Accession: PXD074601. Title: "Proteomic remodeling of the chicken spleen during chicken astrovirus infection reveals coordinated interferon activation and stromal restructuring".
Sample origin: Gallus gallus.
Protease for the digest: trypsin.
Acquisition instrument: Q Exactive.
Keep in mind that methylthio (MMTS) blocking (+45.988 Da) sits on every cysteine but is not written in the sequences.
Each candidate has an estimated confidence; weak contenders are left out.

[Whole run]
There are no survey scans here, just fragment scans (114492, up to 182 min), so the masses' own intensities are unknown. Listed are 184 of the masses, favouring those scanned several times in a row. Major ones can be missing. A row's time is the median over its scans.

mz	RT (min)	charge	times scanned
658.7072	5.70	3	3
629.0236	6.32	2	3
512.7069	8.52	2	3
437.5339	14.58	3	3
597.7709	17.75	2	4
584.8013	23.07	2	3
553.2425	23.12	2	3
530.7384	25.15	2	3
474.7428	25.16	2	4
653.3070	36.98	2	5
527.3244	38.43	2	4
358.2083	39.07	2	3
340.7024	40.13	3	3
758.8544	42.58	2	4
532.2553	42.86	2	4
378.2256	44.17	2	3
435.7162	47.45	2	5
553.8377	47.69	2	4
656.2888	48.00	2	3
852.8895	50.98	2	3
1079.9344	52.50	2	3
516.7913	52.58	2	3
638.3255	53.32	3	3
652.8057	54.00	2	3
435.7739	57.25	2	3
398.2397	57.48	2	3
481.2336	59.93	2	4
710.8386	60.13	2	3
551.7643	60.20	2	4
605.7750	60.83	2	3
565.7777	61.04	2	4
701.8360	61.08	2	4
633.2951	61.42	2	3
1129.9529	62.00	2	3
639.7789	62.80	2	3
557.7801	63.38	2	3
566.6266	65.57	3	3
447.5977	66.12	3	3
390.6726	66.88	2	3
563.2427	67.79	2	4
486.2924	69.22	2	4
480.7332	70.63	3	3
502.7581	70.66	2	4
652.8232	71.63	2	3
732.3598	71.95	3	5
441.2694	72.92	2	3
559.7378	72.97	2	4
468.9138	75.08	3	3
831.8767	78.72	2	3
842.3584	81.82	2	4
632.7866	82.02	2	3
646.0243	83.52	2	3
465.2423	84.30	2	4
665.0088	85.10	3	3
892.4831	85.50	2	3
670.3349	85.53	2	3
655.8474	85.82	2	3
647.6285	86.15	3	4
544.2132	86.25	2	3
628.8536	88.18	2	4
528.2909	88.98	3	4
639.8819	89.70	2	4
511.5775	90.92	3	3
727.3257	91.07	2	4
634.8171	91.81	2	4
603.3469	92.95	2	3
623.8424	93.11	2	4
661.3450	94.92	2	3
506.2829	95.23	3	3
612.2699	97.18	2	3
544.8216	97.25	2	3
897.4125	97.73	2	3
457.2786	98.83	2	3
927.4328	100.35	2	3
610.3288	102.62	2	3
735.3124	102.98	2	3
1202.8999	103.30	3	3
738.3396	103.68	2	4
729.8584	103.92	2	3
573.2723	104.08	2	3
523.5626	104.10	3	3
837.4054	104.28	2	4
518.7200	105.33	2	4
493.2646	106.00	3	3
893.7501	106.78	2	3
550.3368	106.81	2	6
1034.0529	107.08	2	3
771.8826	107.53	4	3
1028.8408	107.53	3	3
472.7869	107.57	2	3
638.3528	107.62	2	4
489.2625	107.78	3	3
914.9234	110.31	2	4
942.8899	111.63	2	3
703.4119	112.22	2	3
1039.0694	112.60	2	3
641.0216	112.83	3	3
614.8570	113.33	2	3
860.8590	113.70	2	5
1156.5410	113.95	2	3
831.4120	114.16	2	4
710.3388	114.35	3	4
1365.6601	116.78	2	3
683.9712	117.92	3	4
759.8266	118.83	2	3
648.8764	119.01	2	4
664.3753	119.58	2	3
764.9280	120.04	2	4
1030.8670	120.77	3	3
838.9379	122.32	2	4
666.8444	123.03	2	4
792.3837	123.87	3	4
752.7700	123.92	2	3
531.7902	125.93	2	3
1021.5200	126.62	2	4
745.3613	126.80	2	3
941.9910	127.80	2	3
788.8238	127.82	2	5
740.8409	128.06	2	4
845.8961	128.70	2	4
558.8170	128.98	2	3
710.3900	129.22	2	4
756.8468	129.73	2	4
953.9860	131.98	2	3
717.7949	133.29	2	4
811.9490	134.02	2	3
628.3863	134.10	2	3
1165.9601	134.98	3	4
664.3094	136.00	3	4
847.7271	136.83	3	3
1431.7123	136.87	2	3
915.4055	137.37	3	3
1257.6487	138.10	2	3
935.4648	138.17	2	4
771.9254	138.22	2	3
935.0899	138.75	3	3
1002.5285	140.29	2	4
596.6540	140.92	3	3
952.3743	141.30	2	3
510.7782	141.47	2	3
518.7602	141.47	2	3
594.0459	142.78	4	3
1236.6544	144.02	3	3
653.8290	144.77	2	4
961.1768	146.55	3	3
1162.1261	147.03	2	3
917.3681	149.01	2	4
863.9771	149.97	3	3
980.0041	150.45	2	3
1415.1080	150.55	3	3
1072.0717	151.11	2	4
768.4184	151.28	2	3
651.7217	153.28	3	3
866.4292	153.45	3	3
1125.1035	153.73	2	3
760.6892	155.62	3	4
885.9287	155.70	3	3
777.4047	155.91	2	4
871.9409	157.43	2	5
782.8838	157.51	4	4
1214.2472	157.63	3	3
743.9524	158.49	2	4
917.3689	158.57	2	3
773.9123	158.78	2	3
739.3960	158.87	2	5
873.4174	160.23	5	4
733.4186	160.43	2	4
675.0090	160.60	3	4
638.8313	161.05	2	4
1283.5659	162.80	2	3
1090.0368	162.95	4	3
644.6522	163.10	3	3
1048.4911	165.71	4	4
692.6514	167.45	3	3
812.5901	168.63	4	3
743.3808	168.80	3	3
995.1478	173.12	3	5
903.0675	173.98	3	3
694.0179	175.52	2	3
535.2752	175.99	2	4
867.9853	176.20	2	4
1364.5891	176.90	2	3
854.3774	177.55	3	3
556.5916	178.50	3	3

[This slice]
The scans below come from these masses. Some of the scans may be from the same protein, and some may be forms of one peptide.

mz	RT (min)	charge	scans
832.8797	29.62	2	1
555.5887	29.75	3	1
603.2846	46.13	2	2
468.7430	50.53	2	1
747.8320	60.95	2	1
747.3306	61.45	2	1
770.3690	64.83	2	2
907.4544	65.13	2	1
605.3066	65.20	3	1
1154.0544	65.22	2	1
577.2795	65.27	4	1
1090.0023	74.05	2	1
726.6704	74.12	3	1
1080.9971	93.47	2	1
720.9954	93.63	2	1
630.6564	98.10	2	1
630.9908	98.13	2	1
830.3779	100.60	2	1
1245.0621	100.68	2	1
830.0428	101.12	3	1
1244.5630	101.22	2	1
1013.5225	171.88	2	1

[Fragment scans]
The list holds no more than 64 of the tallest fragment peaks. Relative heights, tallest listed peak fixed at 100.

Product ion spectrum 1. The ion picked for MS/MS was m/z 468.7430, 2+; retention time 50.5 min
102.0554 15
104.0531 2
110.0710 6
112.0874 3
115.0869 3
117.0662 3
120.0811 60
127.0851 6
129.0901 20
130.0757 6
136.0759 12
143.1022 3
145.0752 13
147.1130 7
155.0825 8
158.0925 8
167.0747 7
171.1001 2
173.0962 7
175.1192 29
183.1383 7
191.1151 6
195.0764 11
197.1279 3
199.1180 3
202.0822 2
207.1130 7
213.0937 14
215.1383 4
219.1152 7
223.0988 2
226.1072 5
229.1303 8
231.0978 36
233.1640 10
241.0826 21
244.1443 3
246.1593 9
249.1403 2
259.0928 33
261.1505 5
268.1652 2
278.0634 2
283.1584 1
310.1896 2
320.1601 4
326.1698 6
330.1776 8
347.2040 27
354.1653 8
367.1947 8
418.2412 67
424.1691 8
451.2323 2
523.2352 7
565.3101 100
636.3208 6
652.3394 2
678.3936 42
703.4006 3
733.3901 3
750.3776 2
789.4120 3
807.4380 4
Candidates, best first: {"EEIFATAR": "very high, 99%"}
Ion assignments: a1 102.0554; imm(R-NH3) 112.0874; imm(F) 120.0811; y1-NH3 158.0925; y1 175.1192; int. FA 219.1152; y2-NH3 229.1303; a2 231.0978; b2-H2O 241.0826; y2 246.1593; b2 259.0928; y5 2+ 283.1584; int. FAT 320.1601; y3-NH3 330.1776; y3 347.2040; b3-H2O 354.1653; y4 418.2412; y5 565.3101; y6 678.3936; y7 807.4380

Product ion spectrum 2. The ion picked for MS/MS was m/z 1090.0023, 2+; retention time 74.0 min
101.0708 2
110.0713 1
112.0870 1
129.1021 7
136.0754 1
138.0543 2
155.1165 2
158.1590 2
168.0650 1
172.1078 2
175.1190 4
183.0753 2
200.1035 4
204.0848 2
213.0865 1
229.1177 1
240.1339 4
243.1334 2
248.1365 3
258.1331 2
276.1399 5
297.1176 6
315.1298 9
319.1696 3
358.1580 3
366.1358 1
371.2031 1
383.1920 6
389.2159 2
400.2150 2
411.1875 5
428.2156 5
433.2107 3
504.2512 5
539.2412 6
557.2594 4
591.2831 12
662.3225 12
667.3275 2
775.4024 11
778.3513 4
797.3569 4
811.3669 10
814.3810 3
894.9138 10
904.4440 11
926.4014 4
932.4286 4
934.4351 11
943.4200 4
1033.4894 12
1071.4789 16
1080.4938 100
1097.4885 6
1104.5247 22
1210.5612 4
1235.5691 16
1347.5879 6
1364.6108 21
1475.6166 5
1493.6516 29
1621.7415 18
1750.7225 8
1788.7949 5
Candidates, best first: {"QADLEKEEMAEELASANSGR with an M+1 precursor": "very high, 99%"}
Ion assignments: a1 101.0708; imm(R-NH3) 112.0870; a2 172.1078; y1 175.1190; b2-NH3 183.0753; b2 200.1035; int. DL 229.1177; int. LE 243.1334; b3-H2O 297.1176; b3 315.1298; y3 319.1696; int. DLE 358.1580; a4 400.2150; b4-NH3 411.1875; b4 428.2156; y4 433.2107; y5 504.2512; b5-H2O 539.2412; b5 557.2594; y6 591.2831; y7 662.3225; y8 775.4024; b7-NH3 797.3569; y15 2+ 811.3669; b7 814.3810; y9 904.4440; b8-NH3 926.4014; y17 2+ 932.4286; b8 943.4200; y10 1033.4894; precursor-H2O 2+ 1080.4938; y11 1104.5247; y12 1235.5691; y13-NH3 1347.5879; y13 1364.6108; y14-H2O 1475.6166; y14 1493.6516; y15 1621.7415

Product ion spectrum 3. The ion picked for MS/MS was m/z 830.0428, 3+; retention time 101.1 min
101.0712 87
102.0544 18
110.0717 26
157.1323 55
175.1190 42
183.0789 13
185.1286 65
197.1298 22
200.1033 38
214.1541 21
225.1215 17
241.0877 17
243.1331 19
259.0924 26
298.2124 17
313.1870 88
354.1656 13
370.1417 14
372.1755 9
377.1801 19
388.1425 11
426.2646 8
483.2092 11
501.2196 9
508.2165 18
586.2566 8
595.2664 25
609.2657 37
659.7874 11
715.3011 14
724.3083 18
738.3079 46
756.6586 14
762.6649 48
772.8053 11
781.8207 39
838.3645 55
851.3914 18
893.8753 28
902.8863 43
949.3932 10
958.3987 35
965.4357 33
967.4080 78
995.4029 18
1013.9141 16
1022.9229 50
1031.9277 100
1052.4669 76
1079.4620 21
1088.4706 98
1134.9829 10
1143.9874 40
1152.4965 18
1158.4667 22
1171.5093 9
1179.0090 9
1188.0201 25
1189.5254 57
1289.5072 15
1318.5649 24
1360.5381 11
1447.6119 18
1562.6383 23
Candidates, best first: {"IAQLEEELDEEHSNIETMSDR": "very high, 99%"}
Ion assignments: imm(Q) 101.0712; imm(E) 102.0544; imm(H) 110.0717; a2 157.1323; y1 175.1190; b2 185.1286; int. AQ 200.1033; int. LE-H2O 225.1215; int. LE 243.1331; int. EE 259.0924; b3 313.1870; int. LEE-H2O 354.1656; int. LEE 372.1755; y3 377.1801; int. LEEE 501.2196; y4 508.2165; y10-H2O 2+ 586.2566; y10 2+ 595.2664; y5 609.2657; y11 2+ 659.7874; y12-H2O 2+ 715.3011; y12 2+ 724.3083; y6 738.3079; y13 2+ 781.8207; y14 2+ 838.3645; y7 851.3914; y15-H2O 2+ 893.8753; y15 2+ 902.8863; y16-H2O 2+ 958.3987; y8 965.4357; y16 2+ 967.4080; y17-H2O 2+ 1022.9229; y17 2+ 1031.9277; y9 1052.4669; y18-H2O 2+ 1079.4620; y18 2+ 1088.4706; y19-NH3 2+ 1143.9874; y19 2+ 1152.4965; y10-H2O 1171.5093; y20-H2O 2+ 1179.0090; y20 2+ 1188.0201; y10 1189.5254; y11 1318.5649; y12 1447.6119; y13 1562.6383

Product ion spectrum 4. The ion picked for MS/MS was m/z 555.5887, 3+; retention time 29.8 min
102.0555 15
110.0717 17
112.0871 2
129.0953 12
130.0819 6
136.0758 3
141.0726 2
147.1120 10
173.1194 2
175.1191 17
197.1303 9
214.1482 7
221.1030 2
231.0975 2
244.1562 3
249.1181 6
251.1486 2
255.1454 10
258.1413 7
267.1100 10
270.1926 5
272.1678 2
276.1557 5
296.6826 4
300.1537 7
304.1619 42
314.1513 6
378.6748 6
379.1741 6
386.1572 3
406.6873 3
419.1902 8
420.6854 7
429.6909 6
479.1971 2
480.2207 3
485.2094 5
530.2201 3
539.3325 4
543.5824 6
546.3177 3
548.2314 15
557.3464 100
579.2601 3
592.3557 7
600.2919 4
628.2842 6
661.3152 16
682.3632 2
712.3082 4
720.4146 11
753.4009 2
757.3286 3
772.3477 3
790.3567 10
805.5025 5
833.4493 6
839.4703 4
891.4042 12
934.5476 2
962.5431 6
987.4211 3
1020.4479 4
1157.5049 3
Candidates, best first: {"QLHEHETELEDER": "very high, 99%"}
Ion assignments: imm(E) 102.0555; imm(H) 110.0717; imm(R-NH3) 112.0871; y1 175.1191; y2 304.1619; b5-H2O 2+ 314.1513; b6-H2O 2+ 378.6748; y3 419.1902; b7-NH3 2+ 429.6909; y4-H2O 530.2201; y4 548.2314; y9 2+ 579.2601; b5-NH3 628.2842; y5 661.3152; y11 2+ 712.3082; b6-NH3 757.3286; y6-H2O 772.3477; y6 790.3567; y7 891.4042; b8-NH3 987.4211; y8 1020.4479; y9 1157.5049

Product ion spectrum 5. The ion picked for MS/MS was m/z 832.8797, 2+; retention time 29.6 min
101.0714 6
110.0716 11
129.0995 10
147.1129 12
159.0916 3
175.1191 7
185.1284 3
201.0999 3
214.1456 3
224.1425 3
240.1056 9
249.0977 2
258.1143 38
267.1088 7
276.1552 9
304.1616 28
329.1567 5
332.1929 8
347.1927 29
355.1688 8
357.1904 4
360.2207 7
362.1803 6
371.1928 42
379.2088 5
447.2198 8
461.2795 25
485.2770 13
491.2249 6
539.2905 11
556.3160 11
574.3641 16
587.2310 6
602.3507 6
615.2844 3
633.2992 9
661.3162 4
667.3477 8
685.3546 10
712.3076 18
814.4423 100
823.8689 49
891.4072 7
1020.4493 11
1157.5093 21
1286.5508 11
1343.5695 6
Same neutral mass as scan 4, at another charge and at about the same time. Recurring here: that scan's y1, y2, y5, y7, y8, y9 and y11 2+.
Candidates, best first: {"QLHEHETELEDER": "very high, 99%"}
Ion assignments: a1 101.0714; imm(H) 110.0716; y1 175.1191; b2-H2O 224.1425; y2 304.1616; b3-NH3 362.1803; b3 379.2088; b4-NH3 491.2249; y5 661.3162; y11 2+ 712.3076; precursor-H2O 2+ 823.8689; y7 891.4072; y8 1020.4493; y9 1157.5093; y10 1286.5508

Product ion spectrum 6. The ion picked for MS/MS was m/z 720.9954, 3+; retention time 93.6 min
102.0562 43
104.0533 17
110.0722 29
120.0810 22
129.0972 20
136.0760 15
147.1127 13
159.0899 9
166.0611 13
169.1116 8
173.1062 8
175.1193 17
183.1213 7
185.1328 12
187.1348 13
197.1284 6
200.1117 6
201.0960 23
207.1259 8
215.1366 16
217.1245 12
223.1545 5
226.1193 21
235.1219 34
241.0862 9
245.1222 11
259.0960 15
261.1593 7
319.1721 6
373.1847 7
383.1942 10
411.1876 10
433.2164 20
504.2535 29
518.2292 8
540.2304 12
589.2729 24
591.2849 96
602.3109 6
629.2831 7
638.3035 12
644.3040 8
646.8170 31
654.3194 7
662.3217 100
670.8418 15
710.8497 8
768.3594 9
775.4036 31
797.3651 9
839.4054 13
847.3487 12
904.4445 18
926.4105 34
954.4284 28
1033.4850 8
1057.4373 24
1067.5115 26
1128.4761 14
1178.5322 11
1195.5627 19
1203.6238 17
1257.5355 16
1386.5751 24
Candidates, best first: {"[Gln->pyro-Glu]-QADLEKEEMAEELASANSGR": "very high, 99%"}
Ion assignments: imm(E) 102.0562; imm(M) 104.0533; y1 175.1193; y3 319.1721; a4 383.1942; b4 411.1876; y4 433.2164; y5 504.2535; int. KEEM 518.2292; b5 540.2304; y6 591.2849; y7-H2O 644.3040; y7 662.3217; y8 775.4036; b7 797.3651; y9 904.4445; b8 926.4105; y10 1033.4850; b10 1128.4761; b11 1257.5355; b12 1386.5751

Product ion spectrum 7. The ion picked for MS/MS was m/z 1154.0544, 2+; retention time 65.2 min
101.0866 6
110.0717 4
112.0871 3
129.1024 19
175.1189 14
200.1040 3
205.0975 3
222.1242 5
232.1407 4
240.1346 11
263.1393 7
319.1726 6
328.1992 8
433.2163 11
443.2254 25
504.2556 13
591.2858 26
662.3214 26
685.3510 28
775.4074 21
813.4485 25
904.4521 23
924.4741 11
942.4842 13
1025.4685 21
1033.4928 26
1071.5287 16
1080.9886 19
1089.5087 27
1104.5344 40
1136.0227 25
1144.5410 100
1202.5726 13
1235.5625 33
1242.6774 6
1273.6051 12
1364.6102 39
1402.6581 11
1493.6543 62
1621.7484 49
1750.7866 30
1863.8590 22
Candidates, best first: {"KQADLEKEEMAEELASANSGR with an M+1 precursor": "very high, 99%"}
Ion assignments: imm(R-NH3) 112.0871; y1 175.1189; int. QA 200.1040; y2 232.1407; b2-NH3 240.1346; y3 319.1726; b3 328.1992; y4 433.2163; b4 443.2254; y5 504.2556; y6 591.2858; y7 662.3214; b6 685.3510; y8 775.4074; b7 813.4485; y9 904.4521; b8-H2O 924.4741; b8 942.4842; y19 2+ 1025.4685; y10 1033.4928; b9 1071.5287; y20-NH3 2+ 1080.9886; y20 2+ 1089.5087; y11 1104.5344; precursor-H2O 2+ 1144.5410; b10 1202.5726; y12 1235.5625; b11 1273.6051; y13 1364.6102; b12 1402.6581; y14 1493.6543; y15 1621.7484; y16 1750.7866; y17 1863.8590

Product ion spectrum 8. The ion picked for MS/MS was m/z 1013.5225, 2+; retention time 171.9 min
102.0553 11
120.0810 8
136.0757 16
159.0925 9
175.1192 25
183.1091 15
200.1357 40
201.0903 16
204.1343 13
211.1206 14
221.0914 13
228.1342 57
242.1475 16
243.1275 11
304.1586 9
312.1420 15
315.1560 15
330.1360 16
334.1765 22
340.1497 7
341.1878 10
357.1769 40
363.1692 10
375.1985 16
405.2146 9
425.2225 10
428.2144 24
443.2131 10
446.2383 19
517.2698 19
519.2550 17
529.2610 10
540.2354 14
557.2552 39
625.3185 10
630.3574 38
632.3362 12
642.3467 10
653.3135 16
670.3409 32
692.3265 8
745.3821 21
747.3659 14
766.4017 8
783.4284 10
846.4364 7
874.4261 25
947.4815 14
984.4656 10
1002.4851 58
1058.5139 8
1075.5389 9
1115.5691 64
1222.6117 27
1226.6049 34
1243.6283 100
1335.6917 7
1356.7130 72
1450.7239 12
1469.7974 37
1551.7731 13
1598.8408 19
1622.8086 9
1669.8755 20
Candidates, best first: {"NLEAELIQLQEDLAAAER": "very high, 99%"}
Ion assignments: imm(E) 102.0553; y1 175.1192; b2 228.1342; y2 304.1586; b3-NH3 340.1497; b3 357.1769; y3 375.1985; b4 428.2144; int. LEAE 443.2131; y4 446.2383; y5 517.2698; a5 529.2610; b5-NH3 540.2354; b5 557.2552; y6 630.3574; a6 642.3467; b6-NH3 653.3135; b6 670.3409; y7 745.3821; b7-NH3 766.4017; b7 783.4284; y8 874.4261; y9-H2O 984.4656; y9 1002.4851; y10 1115.5691; y11-NH3 1226.6049; y11 1243.6283; y12 1356.7130; y13 1469.7974; y14 1598.8408; y15 1669.8755

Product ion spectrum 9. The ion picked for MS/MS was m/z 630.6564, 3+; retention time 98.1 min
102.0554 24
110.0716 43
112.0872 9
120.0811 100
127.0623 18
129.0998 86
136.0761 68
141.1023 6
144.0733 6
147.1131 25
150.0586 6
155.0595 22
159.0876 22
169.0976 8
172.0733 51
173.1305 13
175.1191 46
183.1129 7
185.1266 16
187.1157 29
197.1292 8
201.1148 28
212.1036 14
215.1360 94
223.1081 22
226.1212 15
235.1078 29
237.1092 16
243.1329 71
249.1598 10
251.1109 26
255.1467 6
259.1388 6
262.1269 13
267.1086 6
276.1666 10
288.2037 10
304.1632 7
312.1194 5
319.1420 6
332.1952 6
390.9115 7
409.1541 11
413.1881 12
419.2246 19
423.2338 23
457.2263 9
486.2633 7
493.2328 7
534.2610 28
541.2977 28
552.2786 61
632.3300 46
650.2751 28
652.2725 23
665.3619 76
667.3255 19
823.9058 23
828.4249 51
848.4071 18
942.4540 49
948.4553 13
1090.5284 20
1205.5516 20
Candidates, best first: {"LEVDVKDLESQVDSANK with an M+1 precursor": "very high, 99%"}
Ion assignments: imm(E) 102.0554; y1 147.1131; a2 215.1360; b2 243.1329; y3 332.1952; y4 419.2246; b4 457.2263; y5 534.2610; y12 2+ 667.3255; y15 2+ 823.9058; y8 848.4071; y10 1090.5284; y11 1205.5516

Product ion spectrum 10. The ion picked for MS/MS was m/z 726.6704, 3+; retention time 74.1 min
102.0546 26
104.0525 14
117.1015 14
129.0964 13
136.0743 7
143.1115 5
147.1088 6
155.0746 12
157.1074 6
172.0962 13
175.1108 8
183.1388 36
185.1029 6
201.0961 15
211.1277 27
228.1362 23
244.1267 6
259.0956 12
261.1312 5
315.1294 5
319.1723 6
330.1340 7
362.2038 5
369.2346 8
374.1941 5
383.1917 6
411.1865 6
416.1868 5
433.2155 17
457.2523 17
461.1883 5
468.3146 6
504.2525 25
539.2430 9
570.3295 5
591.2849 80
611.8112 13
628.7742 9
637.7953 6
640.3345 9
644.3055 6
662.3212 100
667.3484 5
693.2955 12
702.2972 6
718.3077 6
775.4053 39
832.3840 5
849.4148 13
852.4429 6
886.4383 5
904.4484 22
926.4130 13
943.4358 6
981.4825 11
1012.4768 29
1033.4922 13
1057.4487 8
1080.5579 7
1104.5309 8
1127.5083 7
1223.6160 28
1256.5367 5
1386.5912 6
Relative to scan 6, the neutral mass is about 17.02 Da heavier. The peaks in common include scan 6's y3, y4, y5, y6, y7, y8, y9 and y10. Shifted by that mass: scan 6's b8 to 943.4358.
Candidates, best first: {"QADLEKEEMAEELASANSGR": "very high, 99%"}
Ion assignments: imm(E) 102.0546; imm(M) 104.0525; y1-H2O 157.1074; b3 315.1294; y3 319.1723; b4-NH3 411.1865; y4-NH3 416.1868; y4 433.2155; y5 504.2525; b5-H2O 539.2430; y6 591.2849; b11-H2O 2+ 628.7742; y7-H2O 644.3055; y7 662.3212; b12-H2O 2+ 693.2955; b12 2+ 702.2972; y8 775.4053; y9-H2O 886.4383; y9 904.4484; b8-NH3 926.4130; b8 943.4358; y10 1033.4922; b9-NH3 1057.4487; y11 1104.5309; b10-H2O 1127.5083; b11-H2O 1256.5367
Probable co-eluting peptide: GNPTVEVDLYTNK (2+), giving y3 362.2038; y7 852.4429; y8 981.4825; y9 1080.5579

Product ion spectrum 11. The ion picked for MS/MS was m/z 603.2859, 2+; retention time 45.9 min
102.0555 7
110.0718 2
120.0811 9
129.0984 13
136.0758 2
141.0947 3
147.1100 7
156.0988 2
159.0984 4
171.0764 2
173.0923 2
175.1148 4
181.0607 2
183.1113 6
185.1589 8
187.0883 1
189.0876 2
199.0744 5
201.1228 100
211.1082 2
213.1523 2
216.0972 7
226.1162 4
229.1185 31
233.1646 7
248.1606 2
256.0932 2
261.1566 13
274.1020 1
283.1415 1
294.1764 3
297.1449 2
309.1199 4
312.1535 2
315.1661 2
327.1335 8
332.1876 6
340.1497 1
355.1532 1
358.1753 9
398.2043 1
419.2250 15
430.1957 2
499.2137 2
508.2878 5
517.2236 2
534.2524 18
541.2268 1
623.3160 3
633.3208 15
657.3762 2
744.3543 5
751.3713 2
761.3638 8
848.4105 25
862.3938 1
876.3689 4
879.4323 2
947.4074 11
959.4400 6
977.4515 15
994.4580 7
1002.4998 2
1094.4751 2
Candidates, best first: {"DLESQVDSANK": "very high, 99%"}
Ion assignments: imm(E) 102.0555; y1 147.1100; a2 201.1228; b2-H2O 211.1082; int. SQ 216.0972; b2 229.1185; int. DSA-H2O 256.0932; y2 261.1566; int. DSA 274.1020; y3-NH3 315.1661; b3-H2O 340.1497; y4 419.2250; int. SQVD 430.1957; y5-NH3 517.2236; y5 534.2524; y6 633.3208; y7-NH3 744.3543; y8 848.4105; y9-H2O 959.4400; y9 977.4515

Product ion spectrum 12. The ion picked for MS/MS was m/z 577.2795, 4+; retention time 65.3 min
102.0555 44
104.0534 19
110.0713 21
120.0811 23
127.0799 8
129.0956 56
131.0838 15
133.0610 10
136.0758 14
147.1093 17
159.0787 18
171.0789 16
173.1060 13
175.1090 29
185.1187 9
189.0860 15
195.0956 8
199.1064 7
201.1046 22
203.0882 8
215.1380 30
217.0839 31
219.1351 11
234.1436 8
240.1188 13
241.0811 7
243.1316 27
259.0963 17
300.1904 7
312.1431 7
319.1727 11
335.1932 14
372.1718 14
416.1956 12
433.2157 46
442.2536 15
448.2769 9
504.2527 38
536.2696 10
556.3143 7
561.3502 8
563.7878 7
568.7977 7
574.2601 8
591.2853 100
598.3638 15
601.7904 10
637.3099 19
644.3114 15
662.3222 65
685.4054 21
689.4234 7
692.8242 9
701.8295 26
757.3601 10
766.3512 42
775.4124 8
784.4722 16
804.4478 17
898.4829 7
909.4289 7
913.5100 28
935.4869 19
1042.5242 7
Compared with scan 10, this peptide measures about 128.10 Da heavier. The peaks in common include that scan's y3, y4, y5, y6, y7 and y8. Shifted by that mass, divided by the ion's charge: scan 10's b12 2+ to 766.3512 (b13 2+ here).
Candidates, best first: {"KQADLEKEEMAEELASANSGR": "very high, 99%"}
Ion assignments: imm(E) 102.0555; imm(M) 104.0534; b2-H2O 2+ 120.0811; y3 319.1727; y4 433.2157; y5 504.2527; b9 2+ 536.2696; b5 556.3143; y6-NH3 574.2601; y6 591.2853; b10 2+ 601.7904; b11 2+ 637.3099; y7-H2O 644.3114; y7 662.3222; b12-H2O 2+ 692.8242; b12 2+ 701.8295; b13 2+ 766.3512; y8 775.4124

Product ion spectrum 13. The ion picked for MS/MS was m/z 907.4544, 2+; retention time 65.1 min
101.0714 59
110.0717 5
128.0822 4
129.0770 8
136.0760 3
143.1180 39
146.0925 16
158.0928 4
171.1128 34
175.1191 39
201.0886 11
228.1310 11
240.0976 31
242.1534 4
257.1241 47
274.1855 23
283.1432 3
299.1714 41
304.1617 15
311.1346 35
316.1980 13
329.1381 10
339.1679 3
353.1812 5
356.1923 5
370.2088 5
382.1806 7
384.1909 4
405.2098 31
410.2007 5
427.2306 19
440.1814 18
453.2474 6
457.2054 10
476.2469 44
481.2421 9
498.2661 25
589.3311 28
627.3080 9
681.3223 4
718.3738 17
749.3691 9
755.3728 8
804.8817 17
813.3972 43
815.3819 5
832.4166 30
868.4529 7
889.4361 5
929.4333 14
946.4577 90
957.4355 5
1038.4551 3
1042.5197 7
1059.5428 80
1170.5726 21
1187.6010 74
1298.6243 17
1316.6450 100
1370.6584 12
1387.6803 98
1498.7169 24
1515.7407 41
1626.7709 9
Candidates, best first: {"AVQQAEQLNNELATER": "very high, 99%"}
Ion assignments: imm(Q) 101.0714; a2 143.1180; y1-NH3 158.0928; b2 171.1128; y1 175.1191; int. AE 201.0886; int. QQ 257.1241; b3 299.1714; y2 304.1617; int. VQQ 356.1923; y3 405.2098; b4-NH3 410.2007; b4 427.2306; int. QQAE 457.2054; y4 476.2469; b5-NH3 481.2421; b5 498.2661; y5 589.3311; b6 627.3080; y6 718.3738; y13-H2O 2+ 749.3691; b7 755.3728; y14-H2O 2+ 813.3972; y7-NH3 815.3819; y7 832.4166; b8 868.4529; y8-NH3 929.4333; y8 946.4577; y9-NH3 1042.5197; y9 1059.5428; y10-NH3 1170.5726; y10 1187.6010; y11-H2O 1298.6243; y11 1316.6450; y12-NH3 1370.6584; y12 1387.6803; y13-NH3 1498.7169; y13 1515.7407; y14-NH3 1626.7709

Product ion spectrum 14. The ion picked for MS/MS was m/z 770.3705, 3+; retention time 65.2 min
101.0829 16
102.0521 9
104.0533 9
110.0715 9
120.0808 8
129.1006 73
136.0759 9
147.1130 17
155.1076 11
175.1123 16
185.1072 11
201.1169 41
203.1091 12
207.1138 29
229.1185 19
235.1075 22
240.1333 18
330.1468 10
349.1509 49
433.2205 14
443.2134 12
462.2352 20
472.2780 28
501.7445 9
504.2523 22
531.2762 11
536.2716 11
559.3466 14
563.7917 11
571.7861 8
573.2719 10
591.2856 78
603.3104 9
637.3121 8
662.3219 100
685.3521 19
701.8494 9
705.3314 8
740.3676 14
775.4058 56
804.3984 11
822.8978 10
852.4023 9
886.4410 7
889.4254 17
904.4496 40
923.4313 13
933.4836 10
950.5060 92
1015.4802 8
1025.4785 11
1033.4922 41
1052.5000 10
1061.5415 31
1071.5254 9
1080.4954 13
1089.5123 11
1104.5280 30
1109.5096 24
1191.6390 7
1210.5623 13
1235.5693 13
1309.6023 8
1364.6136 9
Candidates, best first: {"KQADLEKEEMAEELASANSGR with an M+3 precursor": "very high, 99%"}
Ion assignments: imm(M) 104.0533; b2-H2O 2+ 120.0808; int. DL 229.1185; b2-NH3 240.1333; y4 433.2205; int. AEEL 443.2134; y5 504.2523; b9 2+ 536.2716; y6-H2O 573.2719; y6 591.2856; b11 2+ 637.3121; y7 662.3219; b6 685.3521; y8 775.4058; b14 2+ 822.8978; y9-H2O 886.4410; y9 904.4496; y17-H2O 2+ 923.4313; y10-H2O 1015.4802; y19 2+ 1025.4785; y10 1033.4922; b9 1071.5254; y20-H2O 2+ 1080.4954; y20 2+ 1089.5123; y11 1104.5280; y12 1235.5693; y13 1364.6136

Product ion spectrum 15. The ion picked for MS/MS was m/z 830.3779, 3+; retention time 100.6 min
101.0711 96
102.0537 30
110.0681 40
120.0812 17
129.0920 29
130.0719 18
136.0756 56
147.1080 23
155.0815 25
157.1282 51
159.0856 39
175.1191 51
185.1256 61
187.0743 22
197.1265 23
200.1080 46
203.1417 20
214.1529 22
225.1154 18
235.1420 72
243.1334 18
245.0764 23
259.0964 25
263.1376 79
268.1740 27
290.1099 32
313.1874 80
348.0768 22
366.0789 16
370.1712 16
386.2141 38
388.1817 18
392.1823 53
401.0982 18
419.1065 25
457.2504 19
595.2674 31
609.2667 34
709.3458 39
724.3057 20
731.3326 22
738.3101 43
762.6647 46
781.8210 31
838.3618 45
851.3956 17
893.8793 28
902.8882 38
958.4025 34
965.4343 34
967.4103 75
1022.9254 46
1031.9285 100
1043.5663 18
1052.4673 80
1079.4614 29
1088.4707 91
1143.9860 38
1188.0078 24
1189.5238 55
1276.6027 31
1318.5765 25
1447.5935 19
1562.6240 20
Candidates, best first: {"IAQLEEELDEEHSNIETMSDR with an M+1 precursor": "very high, 99%"}
Ion assignments: imm(Q) 101.0711; imm(E) 102.0537; y1 175.1191; b2 185.1256; int. LE 243.1334; int. DE 245.0764; b3 313.1874; y10 2+ 595.2674; y5 609.2667; y12 2+ 724.3057; y6 738.3101; y13 2+ 781.8210; y14 2+ 838.3618; y7 851.3956; y15-H2O 2+ 893.8793; y15 2+ 902.8882; y16-H2O 2+ 958.4025; y8 965.4343; y16 2+ 967.4103; y17-H2O 2+ 1022.9254; y17 2+ 1031.9285; y9 1052.4673; y18-H2O 2+ 1079.4614; y18 2+ 1088.4707; y19-NH3 2+ 1143.9860; y20 2+ 1188.0078; y10 1189.5238; y11 1318.5765; y12 1447.5935; y13 1562.6240

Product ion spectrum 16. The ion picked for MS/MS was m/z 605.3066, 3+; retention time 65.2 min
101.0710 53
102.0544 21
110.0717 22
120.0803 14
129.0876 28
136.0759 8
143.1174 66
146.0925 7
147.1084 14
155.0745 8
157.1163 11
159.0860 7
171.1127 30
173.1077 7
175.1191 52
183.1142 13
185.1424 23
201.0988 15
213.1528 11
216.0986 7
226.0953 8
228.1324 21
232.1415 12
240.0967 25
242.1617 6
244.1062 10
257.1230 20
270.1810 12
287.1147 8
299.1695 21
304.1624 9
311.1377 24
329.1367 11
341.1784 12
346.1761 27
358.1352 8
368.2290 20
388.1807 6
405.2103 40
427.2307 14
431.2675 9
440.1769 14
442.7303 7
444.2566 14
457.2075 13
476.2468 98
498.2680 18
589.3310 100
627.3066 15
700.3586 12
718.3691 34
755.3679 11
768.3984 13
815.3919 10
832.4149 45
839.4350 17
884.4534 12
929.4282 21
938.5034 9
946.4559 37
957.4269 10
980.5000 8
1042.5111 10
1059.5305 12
Same neutral mass as scan 13, at another charge and at about the same time. The peaks in common include scan 13's y2, y3, y4, y5, y6, y7, y8 and y9.
Candidates, best first: {"AVQQAEQLNNELATER": "very high, 99%"}
Ion assignments: imm(Q) 101.0710; imm(E) 102.0544; a2 143.1174; b2 171.1127; y1 175.1191; int. VQ 228.1324; int. QQ 257.1230; b3 299.1695; y2 304.1624; int. NNE 358.1352; y3-NH3 388.1807; y3 405.2103; b4 427.2307; int. QQAE 457.2075; y4 476.2468; b5 498.2680; y5 589.3310; b6 627.3066; y6-H2O 700.3586; y6 718.3691; b7 755.3679; y7-NH3 815.3919; y7 832.4149; y8-NH3 929.4282; y8 946.4559; y9-NH3 1042.5111; y9 1059.5305

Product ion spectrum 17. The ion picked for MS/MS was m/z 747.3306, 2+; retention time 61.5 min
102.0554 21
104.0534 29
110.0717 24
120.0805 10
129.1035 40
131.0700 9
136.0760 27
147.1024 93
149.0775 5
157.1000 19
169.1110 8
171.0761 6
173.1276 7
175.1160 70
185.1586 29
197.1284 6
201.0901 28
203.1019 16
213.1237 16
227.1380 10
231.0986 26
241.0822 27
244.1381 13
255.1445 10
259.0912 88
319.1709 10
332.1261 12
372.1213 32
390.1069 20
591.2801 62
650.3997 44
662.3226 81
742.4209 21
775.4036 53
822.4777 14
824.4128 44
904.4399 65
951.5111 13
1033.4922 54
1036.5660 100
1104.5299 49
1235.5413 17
Against scan 10, the neutral mass is about 684.34 Da lighter. The peaks in common include scan 10's y3, y6, y7, y8, y9, y10 and y11. Shifted by that mass: that scan's b8 to 259.0912 (b2 here).
Candidates, best first: {"EEMAEELASANSGR": "very high, 99%"}
Ion assignments: a1 102.0554; imm(M) 104.0534; y1 175.1160; a2 231.0986; b2-H2O 241.0822; b2 259.0912; y3 319.1709; int. EMA 332.1261; b3-H2O 372.1213; y6 591.2801; y7 662.3226; y8 775.4036; y9 904.4399; y10 1033.4922; y11 1104.5299

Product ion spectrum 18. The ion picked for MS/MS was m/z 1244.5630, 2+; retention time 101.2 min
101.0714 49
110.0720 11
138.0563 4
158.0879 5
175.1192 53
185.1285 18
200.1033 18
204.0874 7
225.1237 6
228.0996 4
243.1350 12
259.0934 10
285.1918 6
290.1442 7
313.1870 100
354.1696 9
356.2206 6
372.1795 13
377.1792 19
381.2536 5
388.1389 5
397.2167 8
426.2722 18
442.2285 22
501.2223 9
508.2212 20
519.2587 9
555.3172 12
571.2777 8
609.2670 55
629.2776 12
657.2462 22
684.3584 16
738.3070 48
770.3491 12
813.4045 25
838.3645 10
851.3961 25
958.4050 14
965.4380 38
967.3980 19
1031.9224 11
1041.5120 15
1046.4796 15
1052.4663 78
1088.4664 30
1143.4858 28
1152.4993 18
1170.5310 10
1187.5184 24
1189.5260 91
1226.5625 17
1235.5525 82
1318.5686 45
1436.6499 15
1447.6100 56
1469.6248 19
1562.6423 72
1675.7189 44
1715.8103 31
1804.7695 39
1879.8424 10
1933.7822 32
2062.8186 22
Same neutral mass as scan 3, at another charge and at about the same time. Recurring here: that scan's y11, y12, y13, y14 2+, y16 2+, y17 2+, y18 2+ and y19 2+.
Candidates, best first: {"IAQLEEELDEEHSNIETMSDR": "very high, 99%"}
Ion assignments: imm(Q) 101.0714; imm(H) 110.0720; y1 175.1192; b2 185.1285; int. AQ 200.1033; int. LE-H2O 225.1237; int. LE 243.1350; int. EE 259.0934; a3 285.1918; y2 290.1442; b3 313.1870; int. LEE 372.1795; y3 377.1792; b4 426.2722; int. AQLE 442.2285; int. LEEE 501.2223; y4 508.2212; b5 555.3172; y5 609.2670; b6 684.3584; y6 738.3070; b7 813.4045; y14 2+ 838.3645; y7 851.3961; y16-H2O 2+ 958.4050; y8 965.4380; y16 2+ 967.3980; y17 2+ 1031.9224; b9 1041.5120; y9 1052.4663; y18 2+ 1088.4664; y19-H2O 2+ 1143.4858; y19 2+ 1152.4993; b10 1170.5310; y10 1189.5260; precursor-H2O 2+ 1235.5525; y11 1318.5686; b12 1436.6499; y12 1447.6100; y13 1562.6423; y14 1675.7189; y15 1804.7695; b16 1879.8424; y16 1933.7822; y17 2062.8186

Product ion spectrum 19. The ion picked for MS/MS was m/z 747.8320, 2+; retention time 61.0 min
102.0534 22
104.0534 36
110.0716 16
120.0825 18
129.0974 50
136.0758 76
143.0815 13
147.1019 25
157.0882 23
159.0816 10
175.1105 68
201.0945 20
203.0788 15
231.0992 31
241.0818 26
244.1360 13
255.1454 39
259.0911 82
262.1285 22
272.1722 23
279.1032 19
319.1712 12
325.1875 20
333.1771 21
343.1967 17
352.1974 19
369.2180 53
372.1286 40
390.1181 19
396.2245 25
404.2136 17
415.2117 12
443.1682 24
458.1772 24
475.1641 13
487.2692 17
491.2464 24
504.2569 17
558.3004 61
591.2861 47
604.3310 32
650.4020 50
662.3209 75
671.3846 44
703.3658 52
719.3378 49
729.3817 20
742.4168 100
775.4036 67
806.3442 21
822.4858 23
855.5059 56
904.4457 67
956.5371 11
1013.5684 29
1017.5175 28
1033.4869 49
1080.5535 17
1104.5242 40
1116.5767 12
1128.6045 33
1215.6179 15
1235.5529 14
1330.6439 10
Candidates, best first: {"EEMAEELASANSGR with an M+1 precursor": "very high, 99%"}
Ion assignments: a1 102.0534; imm(M) 104.0534; a2 231.0992; b2-H2O 241.0818; b2 259.0911; y3 319.1712; int. LASA 343.1967; y6 591.2861; y7 662.3209; y8 775.4036; y9 904.4457; y10 1033.4869; y11 1104.5242

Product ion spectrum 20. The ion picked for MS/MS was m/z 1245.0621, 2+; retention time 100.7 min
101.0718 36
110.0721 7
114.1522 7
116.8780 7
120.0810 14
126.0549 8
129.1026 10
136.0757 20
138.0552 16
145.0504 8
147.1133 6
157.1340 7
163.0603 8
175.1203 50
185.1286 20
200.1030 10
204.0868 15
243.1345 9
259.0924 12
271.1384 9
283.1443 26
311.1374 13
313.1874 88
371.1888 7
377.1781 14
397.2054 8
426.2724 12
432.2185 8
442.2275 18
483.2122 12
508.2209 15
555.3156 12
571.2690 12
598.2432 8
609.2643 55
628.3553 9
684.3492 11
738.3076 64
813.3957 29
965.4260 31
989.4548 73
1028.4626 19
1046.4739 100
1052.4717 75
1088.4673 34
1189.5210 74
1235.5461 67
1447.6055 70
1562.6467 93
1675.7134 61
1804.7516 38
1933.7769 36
Candidates, best first: {"IAQLEEELDEEHSNIETMSDR with an M+1 precursor": "very high, 99%"}
Ion assignments: imm(Q) 101.0718; imm(H) 110.0721; a2 157.1340; y1 175.1203; b2 185.1286; int. AQ 200.1030; int. LE 243.1345; int. EE 259.0924; b3 313.1874; int. QLE 371.1888; y3 377.1781; b4 426.2724; int. AQLE 442.2275; y4 508.2209; b5 555.3156; y5 609.2643; b6 684.3492; y6 738.3076; b7 813.3957; y8 965.4260; y9 1052.4717; y18 2+ 1088.4673; y10 1189.5210; precursor-H2O 2+ 1235.5461; y12 1447.6055; y13 1562.6467; y14 1675.7134; y15 1804.7516; y16 1933.7769

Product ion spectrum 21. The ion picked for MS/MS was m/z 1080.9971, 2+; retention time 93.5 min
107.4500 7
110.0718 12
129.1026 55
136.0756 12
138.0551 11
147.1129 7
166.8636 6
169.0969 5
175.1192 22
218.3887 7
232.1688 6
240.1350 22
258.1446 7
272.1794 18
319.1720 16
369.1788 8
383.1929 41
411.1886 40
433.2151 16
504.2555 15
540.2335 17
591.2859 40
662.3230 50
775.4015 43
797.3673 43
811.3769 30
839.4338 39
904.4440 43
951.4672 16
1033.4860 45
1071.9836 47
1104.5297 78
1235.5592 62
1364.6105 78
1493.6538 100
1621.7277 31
The same neutral mass as scan 6, in a different charge state and at about the same time. Recurring here: that scan's y3, y4, y5, y6, y7, y8, y9 and y10.
Candidates, best first: {"[Gln->pyro-Glu]-QADLEKEEMAEELASANSGR": "high, 90%"}
Ion assignments: y1 175.1192; int. EK-H2O 240.1350; int. EK 258.1446; y3 319.1720; a4 383.1929; b4 411.1886; y4 433.2151; y5 504.2555; b5 540.2335; y6 591.2859; y7 662.3230; y8 775.4015; b7 797.3673; y15 2+ 811.3769; y9 904.4440; y10 1033.4860; precursor-H2O 2+ 1071.9836; y11 1104.5297; y12 1235.5592; y13 1364.6105; y14 1493.6538; y15 1621.7277

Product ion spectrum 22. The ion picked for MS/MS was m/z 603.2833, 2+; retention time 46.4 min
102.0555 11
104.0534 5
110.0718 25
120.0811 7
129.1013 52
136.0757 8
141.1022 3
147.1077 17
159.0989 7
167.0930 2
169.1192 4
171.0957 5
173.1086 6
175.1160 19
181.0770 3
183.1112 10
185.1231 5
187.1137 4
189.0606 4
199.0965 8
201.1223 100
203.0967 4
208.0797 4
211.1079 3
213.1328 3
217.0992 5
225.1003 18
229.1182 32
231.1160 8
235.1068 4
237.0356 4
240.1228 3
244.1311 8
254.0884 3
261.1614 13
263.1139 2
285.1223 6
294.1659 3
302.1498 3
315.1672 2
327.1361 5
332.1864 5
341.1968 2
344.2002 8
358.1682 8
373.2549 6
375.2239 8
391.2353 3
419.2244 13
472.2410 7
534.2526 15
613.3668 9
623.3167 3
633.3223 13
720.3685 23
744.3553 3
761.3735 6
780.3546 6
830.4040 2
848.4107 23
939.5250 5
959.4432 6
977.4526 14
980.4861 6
Same precursor as scan 11. Shared peaks include scan 11's b2, y4, y5, y6, y8 and y9.
Candidates, best first: {"DLESQVDSANK": "very high, 99%"}
Ion assignments: imm(E) 102.0555; y1-H2O 129.1013; a2 201.1223; b2-H2O 211.1079; b2 229.1182; y2-NH3 244.1311; y3-NH3 315.1672; y4 419.2244; y5 534.2526; y6 633.3223; y7-NH3 744.3553; y7 761.3735; y8-H2O 830.4040; y8 848.4107; y9-H2O 959.4432; y9 977.4526

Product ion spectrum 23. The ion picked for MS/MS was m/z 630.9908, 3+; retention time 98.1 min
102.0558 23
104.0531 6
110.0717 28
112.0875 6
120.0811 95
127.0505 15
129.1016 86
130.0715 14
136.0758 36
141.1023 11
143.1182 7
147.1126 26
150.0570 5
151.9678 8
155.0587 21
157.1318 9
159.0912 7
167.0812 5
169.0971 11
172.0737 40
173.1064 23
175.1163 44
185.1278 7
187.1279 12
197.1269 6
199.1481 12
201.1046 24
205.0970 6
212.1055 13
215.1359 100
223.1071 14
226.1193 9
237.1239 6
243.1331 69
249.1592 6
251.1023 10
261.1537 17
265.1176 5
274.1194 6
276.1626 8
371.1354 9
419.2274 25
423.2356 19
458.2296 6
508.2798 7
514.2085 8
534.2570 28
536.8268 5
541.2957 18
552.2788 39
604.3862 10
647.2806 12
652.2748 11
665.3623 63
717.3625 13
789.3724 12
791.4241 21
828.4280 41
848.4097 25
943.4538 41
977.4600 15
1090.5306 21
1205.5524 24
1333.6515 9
Candidates, best first: {"LEVDVKDLESQVDSANK with an M+2 precursor": "very high, 99%"}
Ion assignments: imm(E) 102.0558; y1-H2O 129.1016; y1 147.1126; a2 215.1359; b2 243.1331; y2 261.1537; y4 419.2274; y5 534.2570; y8 848.4097; y9 977.4600; y10 1090.5306; y11 1205.5524; y12 1333.6515

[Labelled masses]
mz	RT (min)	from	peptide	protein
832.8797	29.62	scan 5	QLHEHETELEDER	MYH11
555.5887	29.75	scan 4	QLHEHETELEDER	MYH11
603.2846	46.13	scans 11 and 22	DLESQVDSANK	MYH11
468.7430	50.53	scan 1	EEIFATAR	MYH11
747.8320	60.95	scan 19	EEMAEELASANSGR with an M+1 precursor	MYH11
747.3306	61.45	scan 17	EEMAEELASANSGR	MYH11
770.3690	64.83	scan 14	KQADLEKEEMAEELASANSGR with an M+3 precursor	MYH11
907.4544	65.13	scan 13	AVQQAEQLNNELATER	MYH11
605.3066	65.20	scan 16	AVQQAEQLNNELATER	MYH11
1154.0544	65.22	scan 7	KQADLEKEEMAEELASANSGR with an M+1 precursor	MYH11
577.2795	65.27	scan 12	KQADLEKEEMAEELASANSGR	MYH11
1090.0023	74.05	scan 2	QADLEKEEMAEELASANSGR with an M+1 precursor	MYH11
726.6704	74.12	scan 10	QADLEKEEMAEELASANSGR	MYH11
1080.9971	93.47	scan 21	[Gln->pyro-Glu]-QADLEKEEMAEELASANSGR	MYH11
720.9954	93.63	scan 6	[Gln->pyro-Glu]-QADLEKEEMAEELASANSGR	MYH11
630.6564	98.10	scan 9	LEVDVKDLESQVDSANK with an M+1 precursor	MYH11
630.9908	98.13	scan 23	LEVDVKDLESQVDSANK with an M+2 precursor	MYH11
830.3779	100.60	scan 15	IAQLEEELDEEHSNIETMSDR with an M+1 precursor	MYH11
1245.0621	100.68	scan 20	IAQLEEELDEEHSNIETMSDR with an M+1 precursor	MYH11
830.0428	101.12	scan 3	IAQLEEELDEEHSNIETMSDR	MYH11
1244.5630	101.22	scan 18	IAQLEEELDEEHSNIETMSDR	MYH11
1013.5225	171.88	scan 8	NLEAELIQLQEDLAAAER	MYH11

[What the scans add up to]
- Scans 1, 2, 3, 4, 5, 6, 7, 8, 9, 10, 11, 12, 13, 14, 15, 16, 17, 18, 19, 20, 21, 22 and 23: 10 peptides of Myosin-11 (MYH11, P10587). These scans cover residues 1603-1615, 1628-1644, 1675-1682, 1690-1707, 1710-1730, 1744-1764 and 1768-1783 of its 1979 residues.